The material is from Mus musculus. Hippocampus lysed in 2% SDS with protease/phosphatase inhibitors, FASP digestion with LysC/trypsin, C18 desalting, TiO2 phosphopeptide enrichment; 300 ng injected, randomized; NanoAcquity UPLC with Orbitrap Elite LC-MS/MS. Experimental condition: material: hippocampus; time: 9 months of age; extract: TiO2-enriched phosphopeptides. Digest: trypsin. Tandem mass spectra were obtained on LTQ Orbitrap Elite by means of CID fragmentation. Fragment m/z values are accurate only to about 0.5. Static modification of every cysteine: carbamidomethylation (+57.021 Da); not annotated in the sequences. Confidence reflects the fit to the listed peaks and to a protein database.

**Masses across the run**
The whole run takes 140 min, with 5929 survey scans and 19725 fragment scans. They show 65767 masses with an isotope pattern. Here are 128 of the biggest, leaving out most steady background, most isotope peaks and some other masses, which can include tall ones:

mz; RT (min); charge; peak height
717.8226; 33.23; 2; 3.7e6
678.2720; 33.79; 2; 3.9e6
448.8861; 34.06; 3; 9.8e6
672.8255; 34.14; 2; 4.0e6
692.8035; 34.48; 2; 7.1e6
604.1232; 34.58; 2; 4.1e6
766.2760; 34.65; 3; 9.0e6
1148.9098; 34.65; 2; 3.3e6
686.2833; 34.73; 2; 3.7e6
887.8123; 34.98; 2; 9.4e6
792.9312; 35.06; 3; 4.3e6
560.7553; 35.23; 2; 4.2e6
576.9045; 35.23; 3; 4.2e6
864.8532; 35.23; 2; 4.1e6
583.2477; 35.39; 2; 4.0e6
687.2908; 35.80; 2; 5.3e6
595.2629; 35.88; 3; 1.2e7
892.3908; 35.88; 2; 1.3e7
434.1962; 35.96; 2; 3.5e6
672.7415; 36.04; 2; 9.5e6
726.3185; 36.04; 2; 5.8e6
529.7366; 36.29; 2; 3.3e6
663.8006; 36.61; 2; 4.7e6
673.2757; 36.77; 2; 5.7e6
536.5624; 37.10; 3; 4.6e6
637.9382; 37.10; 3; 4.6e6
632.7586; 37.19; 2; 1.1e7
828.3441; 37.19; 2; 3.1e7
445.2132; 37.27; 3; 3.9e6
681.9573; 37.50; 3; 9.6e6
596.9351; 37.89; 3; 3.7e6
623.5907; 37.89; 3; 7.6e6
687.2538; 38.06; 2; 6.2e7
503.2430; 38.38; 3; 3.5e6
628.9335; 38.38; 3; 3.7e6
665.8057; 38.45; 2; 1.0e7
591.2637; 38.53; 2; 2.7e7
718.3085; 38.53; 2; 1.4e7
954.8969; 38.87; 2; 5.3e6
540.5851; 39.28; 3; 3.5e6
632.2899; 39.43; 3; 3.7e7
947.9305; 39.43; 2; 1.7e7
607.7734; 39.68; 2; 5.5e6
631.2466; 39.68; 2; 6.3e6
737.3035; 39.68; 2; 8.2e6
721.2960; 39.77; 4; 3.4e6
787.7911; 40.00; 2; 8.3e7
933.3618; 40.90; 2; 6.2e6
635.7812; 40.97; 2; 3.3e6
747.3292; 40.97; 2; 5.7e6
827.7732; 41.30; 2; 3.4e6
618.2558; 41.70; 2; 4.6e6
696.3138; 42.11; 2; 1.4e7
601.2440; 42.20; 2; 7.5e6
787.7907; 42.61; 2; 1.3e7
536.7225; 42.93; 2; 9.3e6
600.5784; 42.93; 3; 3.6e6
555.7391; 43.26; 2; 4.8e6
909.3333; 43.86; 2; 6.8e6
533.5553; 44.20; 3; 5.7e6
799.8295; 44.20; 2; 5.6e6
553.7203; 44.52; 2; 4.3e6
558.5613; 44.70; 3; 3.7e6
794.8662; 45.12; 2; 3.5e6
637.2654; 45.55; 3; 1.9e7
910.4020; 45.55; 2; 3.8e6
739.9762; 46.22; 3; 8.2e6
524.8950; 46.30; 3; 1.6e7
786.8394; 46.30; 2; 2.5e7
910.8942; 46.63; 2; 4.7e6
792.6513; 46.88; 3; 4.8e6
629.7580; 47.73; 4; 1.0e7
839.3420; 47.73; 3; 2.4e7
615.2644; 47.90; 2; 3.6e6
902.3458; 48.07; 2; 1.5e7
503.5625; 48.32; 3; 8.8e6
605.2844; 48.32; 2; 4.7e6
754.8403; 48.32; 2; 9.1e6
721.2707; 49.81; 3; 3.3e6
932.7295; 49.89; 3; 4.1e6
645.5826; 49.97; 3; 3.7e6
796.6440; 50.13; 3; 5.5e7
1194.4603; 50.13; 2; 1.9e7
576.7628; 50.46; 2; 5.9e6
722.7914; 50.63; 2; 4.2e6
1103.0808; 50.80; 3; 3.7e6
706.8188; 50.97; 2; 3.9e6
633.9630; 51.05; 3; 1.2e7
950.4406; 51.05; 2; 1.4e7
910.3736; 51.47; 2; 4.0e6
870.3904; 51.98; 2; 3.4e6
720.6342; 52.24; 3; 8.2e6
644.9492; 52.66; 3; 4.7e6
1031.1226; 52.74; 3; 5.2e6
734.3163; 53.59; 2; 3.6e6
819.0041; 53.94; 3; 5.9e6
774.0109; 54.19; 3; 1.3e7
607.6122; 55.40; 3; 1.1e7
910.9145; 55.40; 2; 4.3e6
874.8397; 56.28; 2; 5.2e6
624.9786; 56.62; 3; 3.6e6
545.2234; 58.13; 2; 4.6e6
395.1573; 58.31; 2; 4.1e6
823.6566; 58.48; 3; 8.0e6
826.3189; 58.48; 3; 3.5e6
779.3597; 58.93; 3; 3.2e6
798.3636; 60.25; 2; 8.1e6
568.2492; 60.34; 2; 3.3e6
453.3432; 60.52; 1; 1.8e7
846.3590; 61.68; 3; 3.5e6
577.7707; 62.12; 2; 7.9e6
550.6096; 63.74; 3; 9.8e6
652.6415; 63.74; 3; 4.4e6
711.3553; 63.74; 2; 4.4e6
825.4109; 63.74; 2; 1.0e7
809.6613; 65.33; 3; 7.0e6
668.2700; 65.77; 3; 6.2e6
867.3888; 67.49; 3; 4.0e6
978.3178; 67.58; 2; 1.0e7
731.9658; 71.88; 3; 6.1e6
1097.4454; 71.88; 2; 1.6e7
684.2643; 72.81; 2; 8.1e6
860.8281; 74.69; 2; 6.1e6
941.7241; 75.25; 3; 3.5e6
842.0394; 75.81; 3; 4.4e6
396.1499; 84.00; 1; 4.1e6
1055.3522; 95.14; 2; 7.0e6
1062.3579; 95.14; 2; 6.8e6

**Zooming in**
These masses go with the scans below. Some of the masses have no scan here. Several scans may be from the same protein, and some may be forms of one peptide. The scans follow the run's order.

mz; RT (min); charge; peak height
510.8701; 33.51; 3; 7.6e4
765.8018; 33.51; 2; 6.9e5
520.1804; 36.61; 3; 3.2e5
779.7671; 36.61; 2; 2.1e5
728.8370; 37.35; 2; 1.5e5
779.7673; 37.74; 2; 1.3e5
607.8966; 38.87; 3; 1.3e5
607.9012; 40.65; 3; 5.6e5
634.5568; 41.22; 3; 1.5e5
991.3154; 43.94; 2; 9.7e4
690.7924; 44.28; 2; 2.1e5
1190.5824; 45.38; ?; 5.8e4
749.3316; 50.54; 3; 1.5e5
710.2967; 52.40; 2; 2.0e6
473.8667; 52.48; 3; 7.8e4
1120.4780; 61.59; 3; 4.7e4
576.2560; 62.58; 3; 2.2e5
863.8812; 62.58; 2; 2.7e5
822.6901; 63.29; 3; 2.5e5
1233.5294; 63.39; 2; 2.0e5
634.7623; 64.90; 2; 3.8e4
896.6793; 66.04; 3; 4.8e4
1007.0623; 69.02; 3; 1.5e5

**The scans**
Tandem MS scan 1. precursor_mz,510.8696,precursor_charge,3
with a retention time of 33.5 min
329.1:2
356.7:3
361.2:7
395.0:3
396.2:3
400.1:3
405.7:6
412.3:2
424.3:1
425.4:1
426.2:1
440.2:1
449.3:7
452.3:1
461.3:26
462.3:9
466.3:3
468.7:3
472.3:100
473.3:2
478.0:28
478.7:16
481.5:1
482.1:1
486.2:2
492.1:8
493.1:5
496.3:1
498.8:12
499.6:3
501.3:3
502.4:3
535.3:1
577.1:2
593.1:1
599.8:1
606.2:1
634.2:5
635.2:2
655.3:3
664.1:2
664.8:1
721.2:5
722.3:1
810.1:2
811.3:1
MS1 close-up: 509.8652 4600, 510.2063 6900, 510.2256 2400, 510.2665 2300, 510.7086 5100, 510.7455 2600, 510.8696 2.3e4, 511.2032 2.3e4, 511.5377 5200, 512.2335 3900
Candidate peptides:
1) RVES(ph)EESGDEEGK	near certain, 99%
From: Protein phosphatase 1 regulatory subunit 7 (Ppp1r7, Q3UM45)
Ions assigned:
m/z 478.0: b8++
m/z 478.7: parent-H3PO4+++
m/z 361.2: y7++
m/z 449.3: b7++
m/z 405.7: b6++
m/z 721.2: y7
m/z 634.2: y6
m/z 356.7: b6-H3PO4++
m/z 400.1: b7-H3PO4++
m/z 577.1: y5
m/z 810.1: b6
m/z 635.2: y6 isotope
m/z 722.3: y7 isotope
m/z 811.3: b6 isotope

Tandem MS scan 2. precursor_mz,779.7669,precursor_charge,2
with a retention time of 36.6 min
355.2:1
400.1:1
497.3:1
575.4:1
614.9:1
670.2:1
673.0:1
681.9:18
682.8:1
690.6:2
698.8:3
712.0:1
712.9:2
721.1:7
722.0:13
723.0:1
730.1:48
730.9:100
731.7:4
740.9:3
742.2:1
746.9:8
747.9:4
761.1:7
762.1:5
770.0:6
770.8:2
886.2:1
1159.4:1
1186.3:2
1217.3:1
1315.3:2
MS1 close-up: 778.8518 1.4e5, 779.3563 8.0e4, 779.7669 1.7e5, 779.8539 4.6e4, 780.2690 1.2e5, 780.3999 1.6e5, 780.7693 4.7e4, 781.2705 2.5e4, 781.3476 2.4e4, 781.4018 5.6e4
Candidate peptides:
1) M(ox)HDS(ph)HLS(ph)SDEPK	very likely, 85%
2) something unlisted	long shot, 15%
From: Excitatory amino acid transporter 2 (Slc1a2, P43006)
Ions assigned:
m/z 730.9: parent-H3PO4++
m/z 1315.3: b10
m/z 1186.3: b9
m/z 886.2: b7-H3PO4
m/z 1217.3: b10-H3PO4

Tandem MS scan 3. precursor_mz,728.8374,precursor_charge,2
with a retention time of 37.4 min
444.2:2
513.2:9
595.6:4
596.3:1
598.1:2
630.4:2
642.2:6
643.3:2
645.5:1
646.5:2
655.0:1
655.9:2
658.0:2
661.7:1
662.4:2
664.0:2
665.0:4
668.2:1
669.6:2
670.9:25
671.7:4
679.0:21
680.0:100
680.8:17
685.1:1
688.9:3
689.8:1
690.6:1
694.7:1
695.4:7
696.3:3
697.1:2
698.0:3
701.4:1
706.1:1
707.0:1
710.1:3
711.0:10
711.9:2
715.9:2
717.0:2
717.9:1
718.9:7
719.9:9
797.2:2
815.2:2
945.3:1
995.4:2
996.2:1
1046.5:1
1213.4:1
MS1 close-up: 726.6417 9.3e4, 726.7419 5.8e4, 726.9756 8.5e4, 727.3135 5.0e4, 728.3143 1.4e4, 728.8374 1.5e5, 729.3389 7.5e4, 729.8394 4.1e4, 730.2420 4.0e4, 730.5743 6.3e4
Candidate peptides:
1) RSS(ph)TSSEPTPTVK	toss-up, 50%
2) RS(ph)STSSEPTPTVK	long shot, 25%
3) RSSTSS(ph)EPTPTVK	long shot, 10%
4) RSST(ph)SSEPTPTVK	long shot, 5%
From: Cytospin-A (Specc1l, Q2KN98)
Ions assigned for the leading candidate:
m/z 680.0: parent-H3PO4++
m/z 719.9: parent-H2O++
m/z 642.2: y6
m/z 815.2: b7
m/z 643.3: y6 isotope

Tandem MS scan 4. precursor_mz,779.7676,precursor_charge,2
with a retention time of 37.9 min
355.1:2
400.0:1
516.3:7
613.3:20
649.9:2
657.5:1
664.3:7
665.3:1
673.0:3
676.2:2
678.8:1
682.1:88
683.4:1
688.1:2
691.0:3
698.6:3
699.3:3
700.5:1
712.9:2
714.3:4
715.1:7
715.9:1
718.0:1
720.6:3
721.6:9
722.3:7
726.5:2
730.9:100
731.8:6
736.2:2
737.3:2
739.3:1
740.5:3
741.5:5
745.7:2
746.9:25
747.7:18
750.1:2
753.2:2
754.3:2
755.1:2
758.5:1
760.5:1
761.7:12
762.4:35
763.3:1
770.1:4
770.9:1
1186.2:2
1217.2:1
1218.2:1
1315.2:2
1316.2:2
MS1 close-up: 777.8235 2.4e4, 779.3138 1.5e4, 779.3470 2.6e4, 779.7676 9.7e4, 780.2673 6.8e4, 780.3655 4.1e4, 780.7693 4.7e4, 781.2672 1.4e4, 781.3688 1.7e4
Candidate peptides:
1) M(ox)HDSHLS(ph)S(ph)DEPK	toss-up, 60%
2) M(ox)HDS(ph)HLSS(ph)DEPK	long shot, 10%
3) M(ox)HDS(ph)HLS(ph)SDEPK	long shot, 10%
4) something unlisted	long shot, 20%
From: Excitatory amino acid transporter 2 (Slc1a2, P43006)
Ions assigned for the leading candidate:
m/z 730.9: parent-H3PO4++
m/z 1186.2: b9

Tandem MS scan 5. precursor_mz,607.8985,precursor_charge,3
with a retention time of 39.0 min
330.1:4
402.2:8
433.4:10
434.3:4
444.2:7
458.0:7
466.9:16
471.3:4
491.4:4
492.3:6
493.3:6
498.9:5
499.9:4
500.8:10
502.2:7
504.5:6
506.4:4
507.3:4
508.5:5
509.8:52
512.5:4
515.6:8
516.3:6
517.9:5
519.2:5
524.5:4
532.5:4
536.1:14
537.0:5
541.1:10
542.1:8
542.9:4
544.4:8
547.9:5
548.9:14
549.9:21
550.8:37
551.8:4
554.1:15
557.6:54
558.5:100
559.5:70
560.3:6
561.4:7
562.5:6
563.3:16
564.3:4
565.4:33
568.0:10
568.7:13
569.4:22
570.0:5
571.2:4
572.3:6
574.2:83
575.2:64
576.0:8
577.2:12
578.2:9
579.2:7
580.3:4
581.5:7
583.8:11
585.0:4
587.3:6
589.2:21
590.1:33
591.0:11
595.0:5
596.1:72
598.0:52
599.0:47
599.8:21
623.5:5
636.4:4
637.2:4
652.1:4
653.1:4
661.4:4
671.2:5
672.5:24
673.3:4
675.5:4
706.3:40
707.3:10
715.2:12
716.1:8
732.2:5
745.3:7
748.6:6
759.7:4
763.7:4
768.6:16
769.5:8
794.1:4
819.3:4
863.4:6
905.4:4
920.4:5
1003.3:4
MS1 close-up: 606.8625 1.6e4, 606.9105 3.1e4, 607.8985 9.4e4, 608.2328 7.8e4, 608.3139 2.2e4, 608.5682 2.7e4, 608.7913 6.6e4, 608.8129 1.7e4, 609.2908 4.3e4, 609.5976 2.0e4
Candidate peptides:
1) ESSDS(ph)TNTTIEDEDAK	long shot, 35%
2) ES(ph)SDSTNTTIEDEDAK	long shot, 20%
3) ESS(ph)DSTNTTIEDEDAK	long shot, 15%
4) ESSDSTNT(ph)TIEDEDAK	long shot, 10%
5) something unlisted	long shot, 20%
From: Calcium/calmodulin-dependent protein kinase type II subunit beta (Camk2b, P28652), if the peptide is right
Ions assigned for the leading candidate:
m/z 558.5: b10++
m/z 574.2: b11-H3PO4++
m/z 509.8: b10-H3PO4++
m/z 706.3: y6
m/z 589.2: b6-H3PO4
m/z 549.9: b10-H2O++
m/z 568.7: y10++
m/z 577.2: y5
m/z 707.3: y6 isotope
m/z 920.4: y8
m/z 819.3: y7
m/z 1003.3: b9
m/z 905.4: b9-H3PO4

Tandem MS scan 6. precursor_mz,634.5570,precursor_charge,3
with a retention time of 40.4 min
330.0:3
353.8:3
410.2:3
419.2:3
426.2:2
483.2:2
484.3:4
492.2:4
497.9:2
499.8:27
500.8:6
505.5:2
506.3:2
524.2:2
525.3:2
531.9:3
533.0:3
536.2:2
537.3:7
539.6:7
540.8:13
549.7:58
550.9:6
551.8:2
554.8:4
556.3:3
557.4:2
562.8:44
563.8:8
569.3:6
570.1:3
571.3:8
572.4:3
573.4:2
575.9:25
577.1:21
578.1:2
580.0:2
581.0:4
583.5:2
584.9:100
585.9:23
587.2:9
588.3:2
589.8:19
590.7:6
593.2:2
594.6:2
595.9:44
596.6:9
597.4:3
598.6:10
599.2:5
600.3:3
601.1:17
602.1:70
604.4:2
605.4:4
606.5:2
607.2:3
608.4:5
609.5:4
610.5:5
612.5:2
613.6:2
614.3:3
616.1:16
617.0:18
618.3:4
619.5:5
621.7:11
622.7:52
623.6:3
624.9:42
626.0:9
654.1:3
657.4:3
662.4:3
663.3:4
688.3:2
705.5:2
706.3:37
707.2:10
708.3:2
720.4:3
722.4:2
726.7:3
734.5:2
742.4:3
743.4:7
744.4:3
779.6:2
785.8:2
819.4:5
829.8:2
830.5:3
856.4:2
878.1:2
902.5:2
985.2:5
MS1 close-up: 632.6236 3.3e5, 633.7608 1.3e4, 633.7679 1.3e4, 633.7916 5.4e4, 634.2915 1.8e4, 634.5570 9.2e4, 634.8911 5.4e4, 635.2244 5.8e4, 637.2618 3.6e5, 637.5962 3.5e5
Candidate peptides:
1) ESSDS(ph)TNTT(ph)IEDEDAK	long shot, 20%
2) ESSDS(ph)TNT(ph)TIEDEDAK	long shot, 10%
3) ESS(ph)DSTNTT(ph)IEDEDAK	long shot, 10%
4) ES(ph)SDSTNTT(ph)IEDEDAK	long shot, 10%
5) something unlisted	toss-up, 50%
From: Calcium/calmodulin-dependent protein kinase type II subunit beta (Camk2b, P28652), if the peptide is right
Ions assigned for the leading candidate:
m/z 602.1: parent-H3PO4+++
m/z 549.7: b10-H3PO4++
m/z 706.3: y6
m/z 707.2: y6 isotope
m/z 598.6: b10++
m/z 985.2: b9-H3PO4

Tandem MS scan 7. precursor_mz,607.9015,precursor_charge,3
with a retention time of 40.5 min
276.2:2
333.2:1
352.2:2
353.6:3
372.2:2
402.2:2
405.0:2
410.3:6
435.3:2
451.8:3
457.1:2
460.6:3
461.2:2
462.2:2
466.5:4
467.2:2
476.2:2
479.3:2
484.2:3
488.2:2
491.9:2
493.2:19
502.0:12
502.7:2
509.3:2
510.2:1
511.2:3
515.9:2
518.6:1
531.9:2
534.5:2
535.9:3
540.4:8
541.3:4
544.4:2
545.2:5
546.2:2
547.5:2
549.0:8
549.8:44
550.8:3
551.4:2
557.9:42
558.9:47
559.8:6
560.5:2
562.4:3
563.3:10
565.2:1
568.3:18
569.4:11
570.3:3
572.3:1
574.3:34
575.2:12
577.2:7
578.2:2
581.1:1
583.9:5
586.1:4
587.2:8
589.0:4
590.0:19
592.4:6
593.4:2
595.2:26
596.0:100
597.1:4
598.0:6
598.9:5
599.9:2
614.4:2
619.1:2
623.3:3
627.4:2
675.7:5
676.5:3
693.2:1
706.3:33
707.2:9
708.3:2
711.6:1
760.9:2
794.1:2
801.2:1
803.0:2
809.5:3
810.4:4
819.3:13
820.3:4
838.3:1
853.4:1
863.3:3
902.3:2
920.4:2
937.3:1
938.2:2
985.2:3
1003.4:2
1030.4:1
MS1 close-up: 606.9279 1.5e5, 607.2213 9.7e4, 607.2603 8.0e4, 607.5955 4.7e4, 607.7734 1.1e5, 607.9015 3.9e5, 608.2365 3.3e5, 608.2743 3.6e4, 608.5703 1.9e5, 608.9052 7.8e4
Candidate peptides:
1) ES(ph)SDSTNTTIEDEDAK	toss-up, 50%
2) ESS(ph)DSTNTTIEDEDAK	long shot, 35%
3) ESSDS(ph)TNTTIEDEDAK	long shot, 15%
From: Calcium/calmodulin-dependent protein kinase type II subunit beta (Camk2b, P28652)
Ions assigned for the leading candidate:
m/z 558.9: b10++
m/z 549.8: b10-H2O++
m/z 574.3: b11-H3PO4++
m/z 706.3: y6
m/z 493.2: b9-H2O++
m/z 568.3: y10++
m/z 819.3: y7
m/z 502.0: b9++
m/z 707.2: y6 isotope
m/z 577.2: y5
m/z 820.3: y7 isotope
m/z 586.1: b5
m/z 511.2: y9++
m/z 578.2: y5 isotope

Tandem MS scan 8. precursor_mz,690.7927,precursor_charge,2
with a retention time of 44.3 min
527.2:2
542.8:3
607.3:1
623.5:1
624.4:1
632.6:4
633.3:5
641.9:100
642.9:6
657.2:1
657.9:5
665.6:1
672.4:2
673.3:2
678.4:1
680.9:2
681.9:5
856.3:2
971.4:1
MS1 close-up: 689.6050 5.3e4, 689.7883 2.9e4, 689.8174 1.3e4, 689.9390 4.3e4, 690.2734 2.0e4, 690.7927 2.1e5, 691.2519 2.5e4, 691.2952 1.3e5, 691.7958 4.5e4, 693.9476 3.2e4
Candidate peptides:
1) S(ph)ELDTIDSQHR	near certain, 98%
From: Excitatory amino acid transporter 2 (Slc1a2, P43006)
Ions assigned:
m/z 641.9: parent-H3PO4++
m/z 681.9: parent-H2O++
m/z 542.8: y9++
m/z 971.4: b9-H3PO4

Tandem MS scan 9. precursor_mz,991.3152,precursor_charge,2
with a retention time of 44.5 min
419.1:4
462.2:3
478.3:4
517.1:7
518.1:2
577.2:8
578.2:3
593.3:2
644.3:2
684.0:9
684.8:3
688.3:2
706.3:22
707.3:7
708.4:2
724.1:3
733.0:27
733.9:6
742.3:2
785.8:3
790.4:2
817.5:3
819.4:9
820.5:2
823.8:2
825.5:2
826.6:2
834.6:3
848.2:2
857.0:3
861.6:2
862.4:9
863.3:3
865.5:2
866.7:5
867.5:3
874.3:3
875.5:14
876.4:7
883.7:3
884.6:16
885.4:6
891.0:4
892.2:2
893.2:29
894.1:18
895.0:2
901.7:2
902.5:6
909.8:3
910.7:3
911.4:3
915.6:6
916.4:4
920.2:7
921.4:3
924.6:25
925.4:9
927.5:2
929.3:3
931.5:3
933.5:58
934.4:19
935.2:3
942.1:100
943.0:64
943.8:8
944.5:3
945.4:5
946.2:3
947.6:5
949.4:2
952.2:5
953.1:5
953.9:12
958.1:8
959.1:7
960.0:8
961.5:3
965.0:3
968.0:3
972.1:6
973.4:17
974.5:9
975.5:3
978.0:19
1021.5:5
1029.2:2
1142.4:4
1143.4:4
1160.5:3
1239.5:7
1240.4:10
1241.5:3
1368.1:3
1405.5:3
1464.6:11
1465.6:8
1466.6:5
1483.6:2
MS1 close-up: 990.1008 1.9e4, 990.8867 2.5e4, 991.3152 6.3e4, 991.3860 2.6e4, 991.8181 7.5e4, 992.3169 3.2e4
Candidate peptides: unknown

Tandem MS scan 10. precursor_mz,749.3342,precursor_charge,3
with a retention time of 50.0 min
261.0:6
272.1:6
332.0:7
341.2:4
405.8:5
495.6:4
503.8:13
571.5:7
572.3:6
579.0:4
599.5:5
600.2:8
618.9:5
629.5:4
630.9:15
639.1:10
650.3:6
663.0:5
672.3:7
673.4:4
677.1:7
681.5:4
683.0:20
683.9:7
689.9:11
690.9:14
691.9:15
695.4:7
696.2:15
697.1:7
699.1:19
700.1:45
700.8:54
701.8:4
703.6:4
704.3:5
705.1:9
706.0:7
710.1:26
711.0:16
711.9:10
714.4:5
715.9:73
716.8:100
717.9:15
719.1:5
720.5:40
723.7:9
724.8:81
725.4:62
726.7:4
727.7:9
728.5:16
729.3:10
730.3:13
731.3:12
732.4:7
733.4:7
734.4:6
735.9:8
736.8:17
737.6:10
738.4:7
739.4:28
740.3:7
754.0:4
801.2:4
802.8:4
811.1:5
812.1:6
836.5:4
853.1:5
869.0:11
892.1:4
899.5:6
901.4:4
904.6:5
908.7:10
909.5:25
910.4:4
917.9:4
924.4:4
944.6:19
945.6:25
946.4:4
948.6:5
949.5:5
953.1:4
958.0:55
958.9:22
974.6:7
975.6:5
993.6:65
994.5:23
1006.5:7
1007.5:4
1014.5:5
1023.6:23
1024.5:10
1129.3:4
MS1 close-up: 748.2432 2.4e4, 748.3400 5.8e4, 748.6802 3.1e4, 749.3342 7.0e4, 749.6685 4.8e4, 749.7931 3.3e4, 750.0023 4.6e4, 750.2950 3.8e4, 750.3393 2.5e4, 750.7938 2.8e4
Candidate peptides:
1) IM(ox)APPERDM(ox)S(ph)PPEGDVAPPK	very likely, 85%
2) something unlisted	long shot, 15%
From: Capping protein inhibiting regulator of actin like (Cracdl, E9Q3M9)
Ions assigned:
m/z 716.8: parent-H3PO4+++
m/z 993.6: y18++
m/z 958.0: y17++
m/z 909.5: y9 or y16++
m/z 944.6: b17-H2O++ or y18-H3PO4++
m/z 503.8: y10++
m/z 639.1: y17+++
m/z 1006.5: y10
m/z 332.0: b3
m/z 733.4: b13-H3PO4++
m/z 261.0: b2
m/z 904.6: b17-H3PO4++
m/z 1007.5: y10 isotope
m/z 341.2: y3

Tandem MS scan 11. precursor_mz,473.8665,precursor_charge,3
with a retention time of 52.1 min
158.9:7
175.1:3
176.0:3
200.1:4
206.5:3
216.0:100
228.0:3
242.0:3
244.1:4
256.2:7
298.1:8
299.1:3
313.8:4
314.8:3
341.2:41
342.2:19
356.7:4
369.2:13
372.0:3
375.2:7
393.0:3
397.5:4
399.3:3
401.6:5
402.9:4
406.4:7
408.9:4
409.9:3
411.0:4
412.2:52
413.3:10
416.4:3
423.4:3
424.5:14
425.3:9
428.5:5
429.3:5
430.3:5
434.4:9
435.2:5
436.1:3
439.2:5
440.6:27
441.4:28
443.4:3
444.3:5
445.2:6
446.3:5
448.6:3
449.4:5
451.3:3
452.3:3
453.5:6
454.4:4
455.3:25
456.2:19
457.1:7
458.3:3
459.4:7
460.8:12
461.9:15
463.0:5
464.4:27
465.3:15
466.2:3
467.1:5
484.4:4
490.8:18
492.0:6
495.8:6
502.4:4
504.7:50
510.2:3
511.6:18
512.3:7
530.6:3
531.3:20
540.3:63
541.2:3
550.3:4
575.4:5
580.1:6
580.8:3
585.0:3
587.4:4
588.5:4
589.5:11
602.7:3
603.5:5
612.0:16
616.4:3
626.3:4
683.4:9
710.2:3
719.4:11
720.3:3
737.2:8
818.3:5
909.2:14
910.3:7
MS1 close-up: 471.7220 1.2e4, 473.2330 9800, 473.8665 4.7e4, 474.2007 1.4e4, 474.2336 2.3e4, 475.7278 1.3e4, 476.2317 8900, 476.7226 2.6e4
Candidate peptides:
1) DMS(ph)PPEGDVAPPK	near certain, 99%
From: Capping protein inhibiting regulator of actin like (Cracdl, E9Q3M9)
Ions assigned:
m/z 540.3: b10++
m/z 412.2: y4
m/z 504.7: b9++
m/z 341.2: y3
m/z 441.4: parent-H3PO4+++
m/z 455.3: y9++ or b8++
m/z 531.3: b10-H2O++
m/z 909.2: b8
m/z 369.2: b6++
m/z 413.3: y4 isotope
m/z 683.4: y7
m/z 737.2: b6
m/z 244.1: y2
m/z 626.3: y6
m/z 510.2: b5-H3PO4

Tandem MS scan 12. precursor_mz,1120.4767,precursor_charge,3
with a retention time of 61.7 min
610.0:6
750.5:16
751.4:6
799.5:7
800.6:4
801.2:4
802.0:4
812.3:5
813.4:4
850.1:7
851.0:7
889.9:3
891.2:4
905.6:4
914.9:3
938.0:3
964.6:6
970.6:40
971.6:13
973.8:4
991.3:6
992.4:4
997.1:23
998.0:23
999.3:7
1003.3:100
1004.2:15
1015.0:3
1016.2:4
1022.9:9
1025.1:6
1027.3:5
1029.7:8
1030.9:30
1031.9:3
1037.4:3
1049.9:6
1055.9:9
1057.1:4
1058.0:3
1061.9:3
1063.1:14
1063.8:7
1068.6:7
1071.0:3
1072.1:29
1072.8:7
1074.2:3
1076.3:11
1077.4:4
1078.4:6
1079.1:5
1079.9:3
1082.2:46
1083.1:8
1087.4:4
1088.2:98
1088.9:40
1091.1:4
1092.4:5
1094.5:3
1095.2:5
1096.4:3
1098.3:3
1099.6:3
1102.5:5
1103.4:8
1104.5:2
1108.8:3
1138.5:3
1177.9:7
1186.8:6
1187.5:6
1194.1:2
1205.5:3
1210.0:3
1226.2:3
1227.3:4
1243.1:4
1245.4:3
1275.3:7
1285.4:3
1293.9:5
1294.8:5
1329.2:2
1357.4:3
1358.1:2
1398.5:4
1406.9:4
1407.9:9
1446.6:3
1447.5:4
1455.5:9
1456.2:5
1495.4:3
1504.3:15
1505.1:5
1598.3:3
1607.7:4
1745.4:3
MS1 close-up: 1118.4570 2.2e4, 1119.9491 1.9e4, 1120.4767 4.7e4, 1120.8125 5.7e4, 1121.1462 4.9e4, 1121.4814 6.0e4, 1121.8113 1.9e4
Candidate peptides:
1) GDT(ph)PPPETITDTNLETPSDTERQDQS(ph)VQK	toss-up, 55%
2) GDT(ph)PPPETITDTNLETPS(ph)DTERQDQSVQK	long shot, 15%
3) GDT(ph)PPPETITDTNLET(ph)PSDTERQDQSVQK	long shot, 15%
4) GDT(ph)PPPETITDTNLETPSDT(ph)ERQDQSVQK	long shot, 5%
From: Capping protein inhibiting regulator of actin like (Cracdl, E9Q3M9)
Ions assigned for the leading candidate:
m/z 1088.2: parent-H3PO4+++
m/z 1082.2: b20++
m/z 997.1: y26-H2O+++ or y26-NH3+++
m/z 750.5: y13-H3PO4++
m/z 1063.1: y27+++
m/z 1455.5: y25++
m/z 1022.9: b19-H2O++ or b19-NH3++
m/z 1029.7: y18-H3PO4++
m/z 1068.6: y8
m/z 1243.1: y21++
m/z 1099.6: y9-H3PO4

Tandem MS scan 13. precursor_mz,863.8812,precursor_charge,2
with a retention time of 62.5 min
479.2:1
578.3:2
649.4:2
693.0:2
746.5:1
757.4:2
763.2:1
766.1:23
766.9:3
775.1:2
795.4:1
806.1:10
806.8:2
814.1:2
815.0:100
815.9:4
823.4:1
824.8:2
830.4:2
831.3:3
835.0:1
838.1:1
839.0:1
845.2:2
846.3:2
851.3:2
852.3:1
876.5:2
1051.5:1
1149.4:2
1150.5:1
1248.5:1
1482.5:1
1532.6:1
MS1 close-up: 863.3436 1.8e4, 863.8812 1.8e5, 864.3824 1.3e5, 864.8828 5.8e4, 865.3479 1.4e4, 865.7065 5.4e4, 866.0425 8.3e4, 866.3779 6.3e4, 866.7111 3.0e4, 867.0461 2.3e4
Candidate peptides:
1) HGGGGIVANLS(ph)EQS(ph)LK	near certain, 99%
From: Protein phosphatase 1 regulatory subunit 7 (Ppp1r7, Q3UM45)
Ions assigned:
m/z 815.0: parent-H3PO4++
m/z 578.3: b7
m/z 851.3: y6
m/z 1051.5: y9-H3PO4

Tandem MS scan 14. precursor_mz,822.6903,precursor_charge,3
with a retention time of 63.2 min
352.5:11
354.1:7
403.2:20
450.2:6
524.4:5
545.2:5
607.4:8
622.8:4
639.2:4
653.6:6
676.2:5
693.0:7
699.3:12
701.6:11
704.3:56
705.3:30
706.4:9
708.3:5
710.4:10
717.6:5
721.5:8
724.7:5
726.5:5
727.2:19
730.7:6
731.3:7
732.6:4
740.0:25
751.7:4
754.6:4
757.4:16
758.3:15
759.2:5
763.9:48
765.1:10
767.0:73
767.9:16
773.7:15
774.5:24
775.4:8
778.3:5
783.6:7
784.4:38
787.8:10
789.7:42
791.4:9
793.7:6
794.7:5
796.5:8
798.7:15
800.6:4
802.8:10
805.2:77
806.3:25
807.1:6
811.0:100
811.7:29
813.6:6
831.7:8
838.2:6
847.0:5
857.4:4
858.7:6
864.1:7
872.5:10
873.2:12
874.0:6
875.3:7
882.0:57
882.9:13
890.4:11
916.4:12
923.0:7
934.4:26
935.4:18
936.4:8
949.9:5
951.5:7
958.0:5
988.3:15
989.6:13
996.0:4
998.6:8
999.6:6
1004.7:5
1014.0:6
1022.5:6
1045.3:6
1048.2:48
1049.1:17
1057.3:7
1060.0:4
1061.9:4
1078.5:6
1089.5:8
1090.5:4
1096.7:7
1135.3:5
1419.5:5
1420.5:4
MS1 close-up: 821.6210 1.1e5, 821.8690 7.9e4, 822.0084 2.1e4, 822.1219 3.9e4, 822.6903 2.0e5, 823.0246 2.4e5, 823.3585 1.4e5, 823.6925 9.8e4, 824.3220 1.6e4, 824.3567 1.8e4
Candidate peptides:
1) GDT(ph)PPPETITDTNLETPSDTER	very likely, 95%
From: Capping protein inhibiting regulator of actin like (Cracdl, E9Q3M9)
Ions assigned:
m/z 805.2: y7
m/z 767.0: b14++
m/z 882.0: b16++
m/z 704.3: y6
m/z 1048.2: y19-H2O++
m/z 789.7: parent-H3PO4+++
m/z 705.3: y6 isotope
m/z 934.4: y8
m/z 740.0: y13++
m/z 806.3: y7 isotope
m/z 403.2: y7++
m/z 935.4: y8 isotope
m/z 988.3: b9
m/z 916.4: y8-H2O
m/z 890.4: b9-H3PO4
m/z 710.4: b13++
m/z 607.4: y5
m/z 796.5: y14++
m/z 1089.5: b10
m/z 875.3: b8
m/z 354.1: b3
m/z 450.2: b5-H3PO4
m/z 1419.5: b13
m/z 847.0: y15++
m/z 857.4: b8-H2O
m/z 1090.5: b10 isotope
m/z 1420.5: b13 isotope

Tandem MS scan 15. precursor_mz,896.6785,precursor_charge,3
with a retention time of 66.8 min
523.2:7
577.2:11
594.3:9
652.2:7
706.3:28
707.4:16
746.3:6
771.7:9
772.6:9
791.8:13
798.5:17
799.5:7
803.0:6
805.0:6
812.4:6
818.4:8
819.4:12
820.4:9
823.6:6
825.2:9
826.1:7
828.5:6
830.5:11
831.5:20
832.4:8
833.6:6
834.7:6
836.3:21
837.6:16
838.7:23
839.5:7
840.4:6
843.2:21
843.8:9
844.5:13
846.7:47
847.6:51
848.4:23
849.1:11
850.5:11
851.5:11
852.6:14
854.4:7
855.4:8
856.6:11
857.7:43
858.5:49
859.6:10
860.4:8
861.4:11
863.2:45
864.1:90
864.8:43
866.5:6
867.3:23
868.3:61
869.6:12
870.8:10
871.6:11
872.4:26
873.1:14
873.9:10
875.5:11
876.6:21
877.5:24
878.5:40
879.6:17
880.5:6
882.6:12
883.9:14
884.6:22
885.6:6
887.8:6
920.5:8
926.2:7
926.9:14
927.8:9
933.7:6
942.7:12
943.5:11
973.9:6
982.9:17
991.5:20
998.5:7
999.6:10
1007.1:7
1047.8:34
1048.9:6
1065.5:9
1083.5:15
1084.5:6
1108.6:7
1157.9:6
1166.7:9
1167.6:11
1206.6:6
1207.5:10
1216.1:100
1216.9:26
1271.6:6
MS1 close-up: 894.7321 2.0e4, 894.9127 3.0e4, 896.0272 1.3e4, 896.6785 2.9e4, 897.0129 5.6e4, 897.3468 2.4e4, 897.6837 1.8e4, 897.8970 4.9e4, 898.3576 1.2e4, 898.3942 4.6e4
Candidate peptides:
1) GSLPPAALES(ph)SDS(ph)TNT(ph)TIEDEDAK	long shot, 20%
2) GSLPPAALES(ph)SDS(ph)T(ph)NTTIEDEDAK	long shot, 15%
3) GSLPPAALES(ph)S(ph)DS(ph)TNTTIEDEDAK	long shot, 10%
4) GSLPPAALES(ph)S(ph)DST(ph)NTTIEDEDAK	long shot, 5%
5) something unlisted	toss-up, 50%
From: a variant or close relative of Calcium/calmodulin-dependent protein kinase type II subunit beta (Camk2b, P28652), if the peptide is right
Ions assigned for the leading candidate:
m/z 1216.1: y21++
m/z 864.1: parent-H3PO4+++
m/z 1047.8: y17++
m/z 706.3: y6
m/z 991.5: y16++
m/z 1083.5: y18++
m/z 926.9: y15++
m/z 819.4: y7
m/z 577.2: y5
m/z 1167.6: y20++
m/z 594.3: b7
m/z 818.4: b9-H2O
m/z 920.5: y8
m/z 523.2: b6
m/z 1271.6: b23++

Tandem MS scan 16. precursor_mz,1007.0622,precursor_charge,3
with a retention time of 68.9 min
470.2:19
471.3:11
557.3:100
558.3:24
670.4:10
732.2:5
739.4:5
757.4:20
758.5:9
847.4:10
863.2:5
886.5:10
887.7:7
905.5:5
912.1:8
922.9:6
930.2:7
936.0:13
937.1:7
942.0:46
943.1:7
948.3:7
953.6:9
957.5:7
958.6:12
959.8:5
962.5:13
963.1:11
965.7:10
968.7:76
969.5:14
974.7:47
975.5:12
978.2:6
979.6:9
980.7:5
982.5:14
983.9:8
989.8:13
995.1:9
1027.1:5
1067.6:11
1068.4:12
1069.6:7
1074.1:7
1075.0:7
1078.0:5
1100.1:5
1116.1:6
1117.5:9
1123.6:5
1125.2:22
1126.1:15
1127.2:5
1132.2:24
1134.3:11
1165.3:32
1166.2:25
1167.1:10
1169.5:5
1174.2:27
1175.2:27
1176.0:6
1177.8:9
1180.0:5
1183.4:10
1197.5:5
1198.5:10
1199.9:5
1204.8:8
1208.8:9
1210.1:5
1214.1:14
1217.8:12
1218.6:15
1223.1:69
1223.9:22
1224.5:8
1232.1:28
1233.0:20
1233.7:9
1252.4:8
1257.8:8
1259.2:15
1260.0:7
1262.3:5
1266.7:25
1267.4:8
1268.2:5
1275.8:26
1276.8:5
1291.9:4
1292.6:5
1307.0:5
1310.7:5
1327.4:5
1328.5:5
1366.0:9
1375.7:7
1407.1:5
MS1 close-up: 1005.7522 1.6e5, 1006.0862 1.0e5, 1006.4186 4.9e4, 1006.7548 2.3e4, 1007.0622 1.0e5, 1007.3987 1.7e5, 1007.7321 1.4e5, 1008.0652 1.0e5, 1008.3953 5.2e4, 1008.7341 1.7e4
Candidate peptides:
1) DHFPIEEAEEEDTS(ph)S(ph)QEESISPTPR	toss-up, 40%
2) DHFPIEEAEEEDT(ph)SS(ph)QEESISPTPR	long shot, 35%
3) DHFPIEEAEEEDT(ph)S(ph)SQEESISPTPR	long shot, 20%
From: Protein TANC1 (Tanc1, Q0VGY8)
Ions assigned for the leading candidate:
m/z 557.3: y5
m/z 968.7: y24+++
m/z 1223.1: b20-H2O++
m/z 974.7: parent-H3PO4+++
m/z 1232.1: b20++
m/z 1275.8: b21++
m/z 1266.7: b21-H2O++
m/z 558.3: y5 isotope
m/z 1132.2: b18++ or y19-H2O++
m/z 757.4: y7
m/z 470.2: y4
m/z 1068.4: b9
m/z 1067.6: b17++ or y18-H2O++
m/z 670.4: y6
m/z 886.5: y8
m/z 847.4: y14++
m/z 758.5: y7 isotope
m/z 912.1: y15++
m/z 1069.6: b9 isotope
m/z 887.7: y8 isotope
m/z 1292.6: y11-H2O
m/z 1197.5: b10

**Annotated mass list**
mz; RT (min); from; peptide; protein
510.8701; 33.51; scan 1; RVES(ph)EESGDEEGK; Ppp1r7
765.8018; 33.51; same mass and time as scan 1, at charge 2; RVES(ph)EESGDEEGK; Ppp1r7
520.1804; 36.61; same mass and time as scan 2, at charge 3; M(ox)HDS(ph)HLS(ph)SDEPK; Slc1a2
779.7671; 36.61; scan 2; M(ox)HDS(ph)HLS(ph)SDEPK; Slc1a2
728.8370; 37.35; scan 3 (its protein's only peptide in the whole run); RSS(ph)TSSEPTPTVK (site uncertain); Specc1l (rests on one peptide)
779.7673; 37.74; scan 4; M(ox)HDSHLS(ph)S(ph)DEPK (site uncertain); Slc1a2
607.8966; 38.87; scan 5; ESSDS(ph)TNTTIEDEDAK (only a guess); Camk2b, if the peptide is right
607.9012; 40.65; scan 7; ES(ph)SDSTNTTIEDEDAK (site uncertain); Camk2b
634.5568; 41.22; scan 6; ESSDS(ph)TNTT(ph)IEDEDAK (only a guess); Camk2b, if the peptide is right
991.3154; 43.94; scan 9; unknown; -
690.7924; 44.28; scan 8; S(ph)ELDTIDSQHR; Slc1a2
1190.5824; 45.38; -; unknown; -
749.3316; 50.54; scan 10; IM(ox)APPERDM(ox)S(ph)PPEGDVAPPK; Cracdl
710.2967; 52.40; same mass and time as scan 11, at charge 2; DMS(ph)PPEGDVAPPK; Cracdl
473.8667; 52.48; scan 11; DMS(ph)PPEGDVAPPK; Cracdl
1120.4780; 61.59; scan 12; GDT(ph)PPPETITDTNLETPSDTERQDQS(ph)VQK (site uncertain); Cracdl
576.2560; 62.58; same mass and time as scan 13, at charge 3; HGGGGIVANLS(ph)EQS(ph)LK; Ppp1r7
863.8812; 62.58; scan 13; HGGGGIVANLS(ph)EQS(ph)LK; Ppp1r7
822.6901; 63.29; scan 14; GDT(ph)PPPETITDTNLETPSDTER; Cracdl
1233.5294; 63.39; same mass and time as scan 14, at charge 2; GDT(ph)PPPETITDTNLETPSDTER; Cracdl
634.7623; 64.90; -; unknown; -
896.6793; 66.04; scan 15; GSLPPAALES(ph)SDS(ph)TNT(ph)TIEDEDAK (only a guess); a variant or close relative of Camk2b, if the peptide is right
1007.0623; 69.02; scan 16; DHFPIEEAEEEDTS(ph)S(ph)QEESISPTPR (site uncertain); Tanc1

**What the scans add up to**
- Scans 1 and 13: 2 peptides of Protein phosphatase 1 regulatory subunit 7 (Ppp1r7, Q3UM45). These scans cover residues 21-33 and 35-50 of its 361 residues.
- Scans 2, 4 and 8: 2 peptides of Excitatory amino acid transporter 2 (Slc1a2, P43006). These scans cover residues 18-29 and 498-508 of its 572 residues.
- Scans 10, 11, 12 and 14: 4 peptides of Capping protein inhibiting regulator of actin like (Cracdl, E9Q3M9). These scans cover residues 498-517 and 658-686 of its 1175 residues.